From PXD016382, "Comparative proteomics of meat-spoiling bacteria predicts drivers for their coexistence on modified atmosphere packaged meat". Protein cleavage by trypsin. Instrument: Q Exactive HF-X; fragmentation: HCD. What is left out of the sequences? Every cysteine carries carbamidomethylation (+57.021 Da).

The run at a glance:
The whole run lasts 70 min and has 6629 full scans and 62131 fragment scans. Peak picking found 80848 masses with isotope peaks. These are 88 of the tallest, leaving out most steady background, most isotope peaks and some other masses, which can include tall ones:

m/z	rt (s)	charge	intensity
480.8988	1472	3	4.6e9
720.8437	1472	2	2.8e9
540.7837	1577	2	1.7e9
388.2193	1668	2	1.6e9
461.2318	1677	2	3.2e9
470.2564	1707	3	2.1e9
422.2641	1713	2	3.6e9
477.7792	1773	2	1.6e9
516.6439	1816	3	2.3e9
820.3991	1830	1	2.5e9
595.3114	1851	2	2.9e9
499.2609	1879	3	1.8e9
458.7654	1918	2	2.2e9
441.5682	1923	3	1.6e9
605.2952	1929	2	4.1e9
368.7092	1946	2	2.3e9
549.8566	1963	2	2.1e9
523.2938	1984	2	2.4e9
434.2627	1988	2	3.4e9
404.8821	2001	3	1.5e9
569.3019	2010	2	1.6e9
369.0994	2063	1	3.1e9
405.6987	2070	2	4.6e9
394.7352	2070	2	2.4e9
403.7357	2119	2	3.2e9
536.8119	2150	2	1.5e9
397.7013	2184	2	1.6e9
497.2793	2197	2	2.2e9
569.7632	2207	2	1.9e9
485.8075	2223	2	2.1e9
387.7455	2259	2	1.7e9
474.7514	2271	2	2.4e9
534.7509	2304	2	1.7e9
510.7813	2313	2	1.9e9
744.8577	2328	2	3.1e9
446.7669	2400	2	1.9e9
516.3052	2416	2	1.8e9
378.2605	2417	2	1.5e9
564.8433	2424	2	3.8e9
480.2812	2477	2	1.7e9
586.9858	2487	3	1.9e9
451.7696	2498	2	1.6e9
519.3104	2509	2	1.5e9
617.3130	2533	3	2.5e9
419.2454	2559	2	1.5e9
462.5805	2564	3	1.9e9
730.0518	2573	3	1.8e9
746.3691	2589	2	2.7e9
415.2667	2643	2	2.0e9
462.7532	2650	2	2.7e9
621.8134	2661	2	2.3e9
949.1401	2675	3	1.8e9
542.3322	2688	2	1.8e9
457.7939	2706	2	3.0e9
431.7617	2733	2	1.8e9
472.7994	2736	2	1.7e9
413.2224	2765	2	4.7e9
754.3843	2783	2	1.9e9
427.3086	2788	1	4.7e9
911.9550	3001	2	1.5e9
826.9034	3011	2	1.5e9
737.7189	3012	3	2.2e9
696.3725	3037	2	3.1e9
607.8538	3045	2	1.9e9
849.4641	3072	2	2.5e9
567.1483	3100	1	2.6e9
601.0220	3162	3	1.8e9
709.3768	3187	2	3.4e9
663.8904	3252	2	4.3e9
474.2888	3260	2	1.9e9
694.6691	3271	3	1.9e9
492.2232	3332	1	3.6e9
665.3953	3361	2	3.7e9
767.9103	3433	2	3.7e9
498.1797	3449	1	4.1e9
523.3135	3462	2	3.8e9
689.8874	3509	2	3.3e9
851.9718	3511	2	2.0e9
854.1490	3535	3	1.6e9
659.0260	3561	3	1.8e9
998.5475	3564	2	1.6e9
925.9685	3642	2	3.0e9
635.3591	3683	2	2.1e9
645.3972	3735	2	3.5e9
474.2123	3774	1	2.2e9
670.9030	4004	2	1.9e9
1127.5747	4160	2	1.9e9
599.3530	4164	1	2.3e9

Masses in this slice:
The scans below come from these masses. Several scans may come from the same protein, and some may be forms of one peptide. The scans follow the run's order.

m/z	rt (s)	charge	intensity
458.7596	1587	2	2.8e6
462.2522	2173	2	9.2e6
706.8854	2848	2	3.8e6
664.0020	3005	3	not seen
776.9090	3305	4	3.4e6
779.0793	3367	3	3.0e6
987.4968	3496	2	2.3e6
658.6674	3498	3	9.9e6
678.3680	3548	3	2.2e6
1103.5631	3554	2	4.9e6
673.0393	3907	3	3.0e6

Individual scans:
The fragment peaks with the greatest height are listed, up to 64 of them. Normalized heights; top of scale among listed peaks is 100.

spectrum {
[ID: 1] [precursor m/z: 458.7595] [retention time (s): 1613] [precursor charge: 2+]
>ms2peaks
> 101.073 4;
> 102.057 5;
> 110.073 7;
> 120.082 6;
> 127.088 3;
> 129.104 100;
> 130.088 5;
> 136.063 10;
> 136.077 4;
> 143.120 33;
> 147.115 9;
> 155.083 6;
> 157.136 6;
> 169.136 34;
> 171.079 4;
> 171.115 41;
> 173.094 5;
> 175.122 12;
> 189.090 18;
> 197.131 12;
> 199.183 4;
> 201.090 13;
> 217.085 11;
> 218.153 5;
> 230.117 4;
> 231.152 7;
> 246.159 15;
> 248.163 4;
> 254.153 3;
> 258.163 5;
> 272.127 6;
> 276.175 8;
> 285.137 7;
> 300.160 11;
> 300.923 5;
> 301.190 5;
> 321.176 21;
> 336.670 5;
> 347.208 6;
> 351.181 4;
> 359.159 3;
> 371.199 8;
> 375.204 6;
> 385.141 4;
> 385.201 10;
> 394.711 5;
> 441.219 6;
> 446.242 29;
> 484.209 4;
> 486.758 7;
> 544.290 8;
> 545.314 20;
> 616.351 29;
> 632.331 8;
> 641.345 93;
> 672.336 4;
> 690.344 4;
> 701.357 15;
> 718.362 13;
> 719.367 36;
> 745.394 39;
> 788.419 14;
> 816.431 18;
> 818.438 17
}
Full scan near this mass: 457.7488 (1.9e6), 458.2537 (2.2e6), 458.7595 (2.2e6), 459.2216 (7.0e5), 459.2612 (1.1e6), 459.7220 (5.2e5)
What it could be:
#1 VAEAVAEAR at M+1 | 90%
#2 KFPGNPTR | 5%
Annotation (first sequence): E immonium = 102.06 | a2 = 143.12 | b2 = 171.12 | y1 = 175.12 | y2 = 246.16 | internal-AEA = 272.13 | b3 = 300.16 | b4 = 371.20 | y3 = 375.20 | y4 = 446.24 | y5 = 545.31 | y6 = 616.35 | y7 = 745.39 | y8 = 816.43

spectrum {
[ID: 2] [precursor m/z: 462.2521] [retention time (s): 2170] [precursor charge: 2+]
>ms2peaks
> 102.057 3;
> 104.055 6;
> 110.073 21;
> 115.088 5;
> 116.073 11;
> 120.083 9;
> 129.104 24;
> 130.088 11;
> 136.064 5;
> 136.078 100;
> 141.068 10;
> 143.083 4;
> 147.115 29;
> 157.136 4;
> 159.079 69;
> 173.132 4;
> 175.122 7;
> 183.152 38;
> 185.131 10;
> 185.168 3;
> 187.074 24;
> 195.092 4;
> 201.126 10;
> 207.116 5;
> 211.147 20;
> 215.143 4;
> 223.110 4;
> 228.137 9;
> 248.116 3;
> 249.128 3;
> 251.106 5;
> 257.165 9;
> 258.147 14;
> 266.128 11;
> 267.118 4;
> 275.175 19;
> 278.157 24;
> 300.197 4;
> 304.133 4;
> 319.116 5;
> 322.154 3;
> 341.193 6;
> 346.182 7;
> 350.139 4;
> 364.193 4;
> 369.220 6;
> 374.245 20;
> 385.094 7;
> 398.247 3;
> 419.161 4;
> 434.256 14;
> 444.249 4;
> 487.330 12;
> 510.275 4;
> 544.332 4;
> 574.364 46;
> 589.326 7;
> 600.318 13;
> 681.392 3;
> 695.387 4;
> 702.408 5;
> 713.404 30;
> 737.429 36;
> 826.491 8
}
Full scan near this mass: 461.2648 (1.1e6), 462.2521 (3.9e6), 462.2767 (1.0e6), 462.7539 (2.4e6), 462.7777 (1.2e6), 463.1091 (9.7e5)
What it could be:
#1 DAYSIVQK | 99%
Annotation: y1-H2O = 129.10 | y1-NH3 = 130.09 | Y immonium = 136.08 | y1 = 147.12 | a2 = 159.08 | internal-SI-CO = 173.13 | b2 = 187.07 | internal-SI = 201.13 | internal-YS-CO = 223.11 | internal-VQ = 228.14 | internal-YS = 251.11 | y2-H2O = 257.17 | y2-NH3 = 258.15 | y2 = 275.18 | internal-SIV = 300.20 | internal-YSI-H2O = 346.18 | b3 = 350.14 | internal-YSI = 364.19 | y6++ = 369.22 | y3 = 374.25 | b4-H2O = 419.16 | y4 = 487.33 | y5 = 574.36 | y6 = 737.43

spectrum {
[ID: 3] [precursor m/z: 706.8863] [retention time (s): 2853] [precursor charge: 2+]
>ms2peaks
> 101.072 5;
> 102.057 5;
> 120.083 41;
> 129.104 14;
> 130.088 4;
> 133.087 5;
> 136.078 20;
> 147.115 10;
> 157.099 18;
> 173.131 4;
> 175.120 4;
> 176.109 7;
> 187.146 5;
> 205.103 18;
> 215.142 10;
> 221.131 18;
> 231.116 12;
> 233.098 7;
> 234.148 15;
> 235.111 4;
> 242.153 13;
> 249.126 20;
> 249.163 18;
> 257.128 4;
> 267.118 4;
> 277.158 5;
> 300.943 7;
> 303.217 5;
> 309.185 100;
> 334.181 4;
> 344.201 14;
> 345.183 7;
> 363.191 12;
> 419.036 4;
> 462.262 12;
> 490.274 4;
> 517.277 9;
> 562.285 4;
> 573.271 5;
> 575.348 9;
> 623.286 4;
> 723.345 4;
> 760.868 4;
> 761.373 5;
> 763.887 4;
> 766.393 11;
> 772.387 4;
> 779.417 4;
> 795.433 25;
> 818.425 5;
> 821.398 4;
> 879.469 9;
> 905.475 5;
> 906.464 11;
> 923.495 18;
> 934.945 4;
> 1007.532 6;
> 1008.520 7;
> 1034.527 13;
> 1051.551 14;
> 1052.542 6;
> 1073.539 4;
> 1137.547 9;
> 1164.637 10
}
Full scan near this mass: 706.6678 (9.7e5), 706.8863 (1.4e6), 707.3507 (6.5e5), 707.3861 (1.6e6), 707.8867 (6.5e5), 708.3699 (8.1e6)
What it could be:
#1 FTIQQGYLVESK | 99%
Annotation: Q immonium = 101.07 | E immonium = 102.06 | F immonium = 120.08 | y1-H2O = 129.10 | y1-NH3 = 130.09 | Y immonium = 136.08 | y1 = 147.12 | internal-TI-CO = 187.15 | internal-TI = 215.14 | a2 = 221.13 | b2-H2O = 231.12 | y2 = 234.15 | internal-IQ = 242.15 | b2 = 249.13 | internal-YL-CO = 249.16 | internal-QQ = 257.13 | internal-YL = 277.16 | internal-GYL = 334.18 | b3-H2O = 344.20 | y3-H2O = 345.18 | y3 = 363.19 | y4 = 462.26 | b4 = 490.27 | y9-H2O++ = 517.28 | y5 = 575.35 | y7 = 795.43 | b7-NH3 = 821.40 | y8-H2O = 905.48 | y8-NH3 = 906.46 | y8 = 923.50 | y9-NH3 = 1034.53 | y9 = 1051.55 | y10 = 1164.64

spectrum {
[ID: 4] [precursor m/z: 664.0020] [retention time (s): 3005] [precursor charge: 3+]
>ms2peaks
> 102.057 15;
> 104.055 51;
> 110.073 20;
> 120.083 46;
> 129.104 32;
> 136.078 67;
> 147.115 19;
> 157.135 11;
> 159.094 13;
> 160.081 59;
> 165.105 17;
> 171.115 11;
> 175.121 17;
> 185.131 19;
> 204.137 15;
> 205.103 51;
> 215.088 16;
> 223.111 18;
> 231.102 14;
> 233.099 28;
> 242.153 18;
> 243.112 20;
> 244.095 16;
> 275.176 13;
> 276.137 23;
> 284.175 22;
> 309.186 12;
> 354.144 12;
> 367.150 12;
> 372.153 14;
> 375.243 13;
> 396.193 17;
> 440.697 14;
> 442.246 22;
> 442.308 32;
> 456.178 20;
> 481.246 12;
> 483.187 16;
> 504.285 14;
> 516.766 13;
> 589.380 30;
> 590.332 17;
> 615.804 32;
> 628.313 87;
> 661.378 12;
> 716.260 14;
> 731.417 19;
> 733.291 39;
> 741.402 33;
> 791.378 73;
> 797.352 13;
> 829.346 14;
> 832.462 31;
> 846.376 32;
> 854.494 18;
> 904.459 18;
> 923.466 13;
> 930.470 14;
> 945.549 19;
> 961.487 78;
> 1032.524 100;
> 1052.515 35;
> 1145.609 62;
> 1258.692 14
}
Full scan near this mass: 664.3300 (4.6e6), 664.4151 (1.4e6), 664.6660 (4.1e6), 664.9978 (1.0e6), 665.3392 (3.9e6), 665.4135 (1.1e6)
What it could be:
#1 HSEESINTM[Oxidation]LTNLESLR | 90%
Annotation: E immonium = 102.06 | M immonium = 104.06 | H immonium = 110.07 | y1 = 175.12 | y5++ = 309.19 | b3 = 354.14 | y3 = 375.24 | b8-H2O++ = 440.70 | b4 = 483.19 | y4 = 504.29 | y6 = 731.42 | b7 = 797.35 | y7 = 832.46 | y8 = 945.55

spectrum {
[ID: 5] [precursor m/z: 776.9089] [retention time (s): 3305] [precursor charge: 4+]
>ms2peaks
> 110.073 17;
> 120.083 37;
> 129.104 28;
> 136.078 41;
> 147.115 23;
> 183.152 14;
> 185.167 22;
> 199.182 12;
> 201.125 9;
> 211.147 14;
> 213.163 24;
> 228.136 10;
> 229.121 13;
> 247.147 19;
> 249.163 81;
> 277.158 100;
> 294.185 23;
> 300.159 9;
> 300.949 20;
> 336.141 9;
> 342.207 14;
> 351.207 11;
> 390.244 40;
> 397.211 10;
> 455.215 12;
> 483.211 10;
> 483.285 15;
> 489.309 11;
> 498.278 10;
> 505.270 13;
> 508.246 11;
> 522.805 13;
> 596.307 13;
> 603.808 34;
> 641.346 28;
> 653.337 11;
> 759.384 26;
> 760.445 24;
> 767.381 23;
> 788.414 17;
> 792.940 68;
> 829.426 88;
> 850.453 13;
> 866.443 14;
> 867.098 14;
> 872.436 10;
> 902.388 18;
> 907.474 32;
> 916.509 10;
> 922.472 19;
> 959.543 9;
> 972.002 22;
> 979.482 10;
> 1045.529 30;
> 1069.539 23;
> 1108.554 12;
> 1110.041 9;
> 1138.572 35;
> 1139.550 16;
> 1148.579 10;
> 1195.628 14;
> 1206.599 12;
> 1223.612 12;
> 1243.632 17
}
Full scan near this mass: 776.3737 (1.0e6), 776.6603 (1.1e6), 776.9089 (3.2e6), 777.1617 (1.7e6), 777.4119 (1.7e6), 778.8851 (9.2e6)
What it could be:
#1 IYLVEPLGEFENDPNLTDKKFPGNPTR at M+1 | 99%
Annotation: F immonium = 120.08 | Y immonium = 136.08 | internal-PL-CO = 183.15 | internal-LV-CO = 185.17 | internal-VE-CO = 201.13 | internal-PL = 211.15 | internal-LV = 213.16 | internal-NL = 228.14 | internal-VE = 229.12 | a2 = 249.16 | b2 = 277.16 | internal-LGE = 300.16 | internal-LVE = 342.21 | b3 = 390.24 | internal-EPLG = 397.21 | b4 = 489.31 | internal-YLVE = 505.27 | y9++ = 522.81 | y6 = 641.35 | y20+++ = 759.38 | y7 = 788.41 | y14++ = 792.94 | y22+++ = 829.43 | y15++ = 850.45 | y23+++ = 872.44 | y16++ = 907.47 | y8 = 916.51 | y17++ = 972.00 | y18++ = 1045.53 | y19++ = 1110.04 | y20++ = 1138.57 | b21-NH3++ = 1223.61 | y22++ = 1243.63

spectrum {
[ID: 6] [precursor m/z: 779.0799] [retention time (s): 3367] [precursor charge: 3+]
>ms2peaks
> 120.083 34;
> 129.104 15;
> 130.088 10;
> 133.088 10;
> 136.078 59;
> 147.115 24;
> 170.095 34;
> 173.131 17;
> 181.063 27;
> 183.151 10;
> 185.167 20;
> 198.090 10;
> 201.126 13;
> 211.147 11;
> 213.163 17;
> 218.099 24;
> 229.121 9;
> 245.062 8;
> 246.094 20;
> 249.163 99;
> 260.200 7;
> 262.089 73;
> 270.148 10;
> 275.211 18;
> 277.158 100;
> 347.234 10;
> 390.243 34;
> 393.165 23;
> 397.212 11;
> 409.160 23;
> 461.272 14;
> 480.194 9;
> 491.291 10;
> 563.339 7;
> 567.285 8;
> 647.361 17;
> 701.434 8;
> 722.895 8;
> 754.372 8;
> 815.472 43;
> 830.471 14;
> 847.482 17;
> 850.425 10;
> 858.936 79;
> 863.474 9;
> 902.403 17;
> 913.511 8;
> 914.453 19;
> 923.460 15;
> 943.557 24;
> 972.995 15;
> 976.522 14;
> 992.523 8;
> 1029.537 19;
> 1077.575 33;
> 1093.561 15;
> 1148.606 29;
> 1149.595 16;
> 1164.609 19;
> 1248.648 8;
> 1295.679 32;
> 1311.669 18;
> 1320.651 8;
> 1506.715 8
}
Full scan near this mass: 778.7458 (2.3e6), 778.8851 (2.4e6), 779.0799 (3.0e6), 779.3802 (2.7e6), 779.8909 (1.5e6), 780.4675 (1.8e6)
What it could be:
#1 IYLVEPLGEFENDPNLTDKK at M+1 | 99%
Annotation: F immonium = 120.08 | y1-H2O = 129.10 | y1-NH3 = 130.09 | Y immonium = 136.08 | y1 = 147.12 | internal-PL-CO = 183.15 | internal-LV-CO = 185.17 | internal-VE-CO = 201.13 | internal-PL = 211.15 | internal-LV = 213.16 | internal-VE = 229.12 | a2 = 249.16 | y2 = 275.21 | b2 = 277.16 | b3 = 390.24 | internal-EPLG = 397.21 | y4 = 491.29 | y7 = 815.47 | y15-NH3++ = 850.43 | y15++ = 858.94 | y16-H2O++ = 914.45 | y16++ = 923.46 | y17++ = 973.00 | y18++ = 1029.54 | y11 = 1320.65 | y13 = 1506.72

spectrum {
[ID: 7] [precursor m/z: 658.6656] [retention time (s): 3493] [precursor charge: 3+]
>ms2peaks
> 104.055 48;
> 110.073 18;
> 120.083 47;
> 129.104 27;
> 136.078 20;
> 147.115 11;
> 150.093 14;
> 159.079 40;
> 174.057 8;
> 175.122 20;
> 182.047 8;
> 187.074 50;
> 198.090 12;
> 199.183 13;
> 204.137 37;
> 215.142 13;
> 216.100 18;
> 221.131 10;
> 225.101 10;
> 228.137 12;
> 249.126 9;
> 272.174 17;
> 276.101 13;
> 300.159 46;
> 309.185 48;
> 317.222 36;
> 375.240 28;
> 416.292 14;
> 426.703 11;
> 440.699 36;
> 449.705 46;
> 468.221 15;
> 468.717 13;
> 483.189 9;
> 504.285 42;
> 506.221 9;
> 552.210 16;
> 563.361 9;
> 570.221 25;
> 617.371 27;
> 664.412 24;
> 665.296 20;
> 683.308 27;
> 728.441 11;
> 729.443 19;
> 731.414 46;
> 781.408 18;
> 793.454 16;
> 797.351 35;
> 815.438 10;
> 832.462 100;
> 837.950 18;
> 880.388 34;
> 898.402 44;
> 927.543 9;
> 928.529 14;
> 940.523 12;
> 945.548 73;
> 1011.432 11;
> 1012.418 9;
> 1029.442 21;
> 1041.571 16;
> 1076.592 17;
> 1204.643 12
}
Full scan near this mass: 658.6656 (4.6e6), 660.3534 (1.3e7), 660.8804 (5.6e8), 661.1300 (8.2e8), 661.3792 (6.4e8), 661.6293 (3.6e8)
Relative to scan 4, this peptide measures about 16.01 Da lighter. The peaks in common include scan 4's b7, y1, y3, y4, y5++, y6, y7 and y8.
What it could be:
#1 HSEESINTMLTNLESLR | 99%
Annotation: M immonium = 104.06 | H immonium = 110.07 | y1 = 175.12 | internal-NT-H2O = 198.09 | internal-LT = 215.14 | internal-NT = 216.10 | b2 = 225.10 | internal-IN = 228.14 | y5++ = 309.19 | y3 = 375.24 | b8-H2O++ = 440.70 | b8++ = 449.71 | b4 = 483.19 | y4 = 504.29 | b9-H2O++ = 506.22 | b5-H2O = 552.21 | b5 = 570.22 | y5 = 617.37 | b6-H2O = 665.30 | b6 = 683.31 | y6 = 731.41 | b7 = 797.35 | y7-NH3 = 815.44 | y7 = 832.46 | b8-H2O = 880.39 | b8 = 898.40 | y8-H2O = 927.54 | y8-NH3 = 928.53 | y8 = 945.55 | b9-H2O = 1011.43 | b9-NH3 = 1012.42 | b9 = 1029.44 | y9 = 1076.59
Probably co-isolated: DALLNDKYTFETFVIGK, charge 3, m/z 658.69; its peaks: y1 = 147.12 | b2 = 187.07 | y2 = 204.14 | b3 = 300.16 | y3 = 317.22 | y4 = 416.29 | y5 = 563.36 | y6 = 664.41 | y7 = 793.45 | y8 = 940.52 | y9 = 1041.57 | y10 = 1204.64

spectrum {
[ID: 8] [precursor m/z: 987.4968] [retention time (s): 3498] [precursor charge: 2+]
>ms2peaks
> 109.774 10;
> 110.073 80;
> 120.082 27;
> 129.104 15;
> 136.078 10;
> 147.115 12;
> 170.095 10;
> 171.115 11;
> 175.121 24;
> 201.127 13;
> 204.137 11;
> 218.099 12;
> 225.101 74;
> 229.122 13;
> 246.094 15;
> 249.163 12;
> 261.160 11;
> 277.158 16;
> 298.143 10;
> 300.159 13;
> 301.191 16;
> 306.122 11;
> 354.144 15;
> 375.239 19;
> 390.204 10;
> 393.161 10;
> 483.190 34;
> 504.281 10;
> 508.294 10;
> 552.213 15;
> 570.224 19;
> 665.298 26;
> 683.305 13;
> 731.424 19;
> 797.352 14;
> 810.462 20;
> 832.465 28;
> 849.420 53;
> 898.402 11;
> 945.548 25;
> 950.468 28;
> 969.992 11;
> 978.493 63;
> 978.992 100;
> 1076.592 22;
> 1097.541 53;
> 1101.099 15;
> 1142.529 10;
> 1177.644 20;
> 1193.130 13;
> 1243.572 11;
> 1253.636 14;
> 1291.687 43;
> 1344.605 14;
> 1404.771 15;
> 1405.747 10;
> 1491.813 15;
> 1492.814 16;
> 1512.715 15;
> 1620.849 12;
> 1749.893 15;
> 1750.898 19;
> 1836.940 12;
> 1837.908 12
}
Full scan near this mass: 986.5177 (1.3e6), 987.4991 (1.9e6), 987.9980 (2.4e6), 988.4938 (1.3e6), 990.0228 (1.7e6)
Same neutral mass as scan 7, in a different charge state and at about the same time. The peaks in common include that scan's b7, b8, y1, y3, y4, y7, y8 and y9.
What it could be:
#1 HSEESINTMLTNLESLR | 99%
Annotation: H immonium = 110.07 | y1 = 175.12 | internal-SI = 201.13 | b2 = 225.10 | b3 = 354.14 | y3 = 375.24 | b4 = 483.19 | y4 = 504.28 | b5-H2O = 552.21 | b5 = 570.22 | b6-H2O = 665.30 | b6 = 683.31 | b7 = 797.35 | y7 = 832.47 | b8 = 898.40 | y8 = 945.55 | p-H2O++ = 978.49 | p-H2O++ isotope = 978.99 | y9 = 1076.59 | b10 = 1142.53 | y10 = 1177.64 | b11 = 1243.57 | y11 = 1291.69 | y12 = 1404.77 | y13 = 1491.81 | y13 isotope = 1492.81 | y14 = 1620.85 | y15 = 1749.89 | y15 isotope = 1750.90 | y16 = 1836.94
Probably co-isolated: EVSFGSDGVFTPEDFVSR, charge 2, m/z 987.97; its peaks: b2 = 229.12 | y4 = 508.29 | y7 = 849.42 | y8 = 950.47 | y9 = 1097.54 | y11 = 1253.64 | y14 = 1512.72

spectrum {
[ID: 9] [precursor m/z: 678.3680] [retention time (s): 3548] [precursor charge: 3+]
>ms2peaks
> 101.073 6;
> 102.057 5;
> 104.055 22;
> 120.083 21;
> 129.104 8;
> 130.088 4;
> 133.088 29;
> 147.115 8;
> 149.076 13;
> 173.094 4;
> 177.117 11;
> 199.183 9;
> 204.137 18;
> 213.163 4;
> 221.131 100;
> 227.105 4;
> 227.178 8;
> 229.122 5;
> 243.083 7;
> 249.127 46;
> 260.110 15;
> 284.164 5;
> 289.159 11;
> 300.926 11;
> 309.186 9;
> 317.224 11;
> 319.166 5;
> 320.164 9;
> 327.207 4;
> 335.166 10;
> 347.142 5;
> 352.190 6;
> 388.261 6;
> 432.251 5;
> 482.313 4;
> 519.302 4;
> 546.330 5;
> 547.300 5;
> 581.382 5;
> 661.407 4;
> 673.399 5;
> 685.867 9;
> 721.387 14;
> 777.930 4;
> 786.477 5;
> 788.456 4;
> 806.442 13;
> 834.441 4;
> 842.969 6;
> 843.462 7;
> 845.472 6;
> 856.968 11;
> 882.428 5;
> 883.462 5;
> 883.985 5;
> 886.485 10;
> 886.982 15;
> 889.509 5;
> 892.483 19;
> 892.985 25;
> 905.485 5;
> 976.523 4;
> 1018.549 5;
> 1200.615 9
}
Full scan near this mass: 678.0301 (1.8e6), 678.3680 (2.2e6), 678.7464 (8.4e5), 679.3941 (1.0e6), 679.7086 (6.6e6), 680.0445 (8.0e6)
What it could be:
#1 LLDKAEMLDAM[Oxidation]IQIIGDK | 45%
#2 LLDKAEM[Oxidation]LDAMIQIIGDK | 40%
Annotation (first sequence): Q immonium = 101.07 | E immonium = 102.06 | M immonium = 104.06 | y1-H2O = 129.10 | y1-NH3 = 130.09 | y1 = 147.12 | a2 = 199.18 | b2 = 227.18 | y3 = 319.17 | y4 = 432.25 | y6 = 673.40 | y7 = 786.48 | b16++ = 886.49 | b16++ isotope = 886.98

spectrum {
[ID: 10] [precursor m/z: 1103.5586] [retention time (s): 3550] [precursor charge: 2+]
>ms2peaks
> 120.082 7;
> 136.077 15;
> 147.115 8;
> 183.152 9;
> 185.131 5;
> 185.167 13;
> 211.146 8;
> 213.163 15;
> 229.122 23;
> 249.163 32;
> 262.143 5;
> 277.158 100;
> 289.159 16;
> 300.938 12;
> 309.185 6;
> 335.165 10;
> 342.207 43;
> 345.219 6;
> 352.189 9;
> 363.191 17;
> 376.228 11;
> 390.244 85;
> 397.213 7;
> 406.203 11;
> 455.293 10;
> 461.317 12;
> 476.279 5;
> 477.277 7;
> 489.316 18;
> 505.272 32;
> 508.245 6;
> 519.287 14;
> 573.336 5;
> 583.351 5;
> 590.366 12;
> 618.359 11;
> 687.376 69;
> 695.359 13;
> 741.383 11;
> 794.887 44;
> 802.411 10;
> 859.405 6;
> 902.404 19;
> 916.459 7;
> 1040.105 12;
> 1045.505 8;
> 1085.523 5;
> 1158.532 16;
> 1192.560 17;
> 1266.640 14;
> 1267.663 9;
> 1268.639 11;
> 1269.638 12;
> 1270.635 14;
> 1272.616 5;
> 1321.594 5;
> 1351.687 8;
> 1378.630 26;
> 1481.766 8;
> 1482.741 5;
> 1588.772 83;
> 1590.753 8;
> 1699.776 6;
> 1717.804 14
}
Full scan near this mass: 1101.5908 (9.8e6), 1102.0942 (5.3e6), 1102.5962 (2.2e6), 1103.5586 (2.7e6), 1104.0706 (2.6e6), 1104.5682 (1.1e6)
What it could be:
#1 IYLVEPLGEFENDPNLTDK | 90%
Annotation: F immonium = 120.08 | Y immonium = 136.08 | y1 = 147.12 | internal-PL-CO = 183.15 | internal-LV-CO = 185.17 | internal-PL = 211.15 | internal-LV = 213.16 | internal-VE = 229.12 | a2 = 249.16 | y2 = 262.14 | b2 = 277.16 | internal-LVE = 342.21 | y3 = 363.19 | internal-YLV = 376.23 | b3 = 390.24 | internal-EPLG = 397.21 | a4 = 461.32 | y4 = 476.28 | b4 = 489.32 | internal-YLVE = 505.27 | a5 = 590.37 | b5 = 618.36 | y6 = 687.38 | y14++ = 794.89 | y7 = 802.41 | y15++ = 859.41 | y8 = 916.46 | y9 = 1045.51 | y10 = 1192.56 | y11 = 1321.59 | y12 = 1378.63 | y14 = 1588.77 | y15 = 1717.80

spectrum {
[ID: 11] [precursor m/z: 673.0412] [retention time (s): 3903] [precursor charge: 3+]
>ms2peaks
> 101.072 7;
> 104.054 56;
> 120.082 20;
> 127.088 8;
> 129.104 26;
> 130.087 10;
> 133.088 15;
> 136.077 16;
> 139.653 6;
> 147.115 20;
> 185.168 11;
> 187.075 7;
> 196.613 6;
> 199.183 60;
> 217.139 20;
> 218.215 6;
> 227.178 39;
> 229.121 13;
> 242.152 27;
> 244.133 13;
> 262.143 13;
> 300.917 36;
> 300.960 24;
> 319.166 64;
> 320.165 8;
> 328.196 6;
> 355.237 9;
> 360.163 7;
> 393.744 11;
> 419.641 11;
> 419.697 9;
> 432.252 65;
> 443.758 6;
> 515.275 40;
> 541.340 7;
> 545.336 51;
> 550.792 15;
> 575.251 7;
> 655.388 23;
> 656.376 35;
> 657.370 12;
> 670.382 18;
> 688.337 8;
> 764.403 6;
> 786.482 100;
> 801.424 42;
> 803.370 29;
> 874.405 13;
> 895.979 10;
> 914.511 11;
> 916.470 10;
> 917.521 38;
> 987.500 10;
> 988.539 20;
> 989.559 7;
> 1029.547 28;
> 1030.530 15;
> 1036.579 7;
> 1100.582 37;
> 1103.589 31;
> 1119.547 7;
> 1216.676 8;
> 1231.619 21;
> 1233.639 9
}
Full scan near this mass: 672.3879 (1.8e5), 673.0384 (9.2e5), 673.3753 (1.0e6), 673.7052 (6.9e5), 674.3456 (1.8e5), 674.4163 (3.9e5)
What it could be:
#1 LLDKAEMLDAMIQIIGDK | 99%
Annotation: Q immonium = 101.07 | M immonium = 104.05 | y1-H2O = 129.10 | y1-NH3 = 130.09 | y1 = 147.12 | internal-DA = 187.08 | a2 = 199.18 | b2 = 227.18 | internal-LD = 229.12 | internal-IQ = 242.15 | y2-H2O = 244.13 | y2 = 262.14 | y3 = 319.17 | y6-H2O++ = 328.20 | internal-IQI = 355.24 | internal-MLD = 360.16 | y7++ = 393.74 | y4 = 432.25 | b9++ = 515.28 | b5 = 541.34 | y5 = 545.34 | b10++ = 550.79 | y6-H2O = 655.39 | y6-NH3 = 656.38 | b6 = 670.38 | y7 = 786.48 | b7 = 801.42 | b8 = 914.51 | y8 = 917.52 | b9 = 1029.55 | b10 = 1100.58 | y10 = 1103.59 | y11 = 1216.68 | b11 = 1231.62

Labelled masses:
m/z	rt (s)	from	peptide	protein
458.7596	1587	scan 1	VAEAVAEAR at M+1	Thiamine pyrophosphate-dependent dehydrogenase E1 component subunit alpha (A0AAW9K5G8)
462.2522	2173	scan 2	DAYSIVQK	Transcriptional regulator CtsR (A0AAW9JRM4)
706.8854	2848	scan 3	FTIQQGYLVESK	Transcriptional regulator CtsR (A0AAW9JRM4)
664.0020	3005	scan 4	HSEESINTM[Oxidation]LTNLESLR	arr
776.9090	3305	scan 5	IYLVEPLGEFENDPNLTDKKFPGNPTR at M+1	arr
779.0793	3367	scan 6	IYLVEPLGEFENDPNLTDKK at M+1	arr
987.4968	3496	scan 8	HSEESINTMLTNLESLR	arr
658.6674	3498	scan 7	HSEESINTMLTNLESLR	arr
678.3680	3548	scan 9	LLDKAEMLDAM[Oxidation]IQIIGDK (site uncertain)	Transcriptional regulator CtsR (A0AAW9JRM4)
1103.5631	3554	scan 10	IYLVEPLGEFENDPNLTDK	arr
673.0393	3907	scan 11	LLDKAEMLDAMIQIIGDK	Transcriptional regulator CtsR (A0AAW9JRM4)

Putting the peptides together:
- Scans 2, 3, 9 and 11: 3 peptides of Transcriptional regulator CtsR (RAK27_12120, A0AAW9JRM4). These scans cover residues 50-61, 75-92 and 97-104 of its 153 residues.
- Scans 4, 5, 6, 7, 8 and 10: 4 peptides of NAD(+)--rifampin ADP-ribosyltransferase (arr, A0AAW9K1A3). These scans cover residues 66-92 and 112-128 of its 137 residues.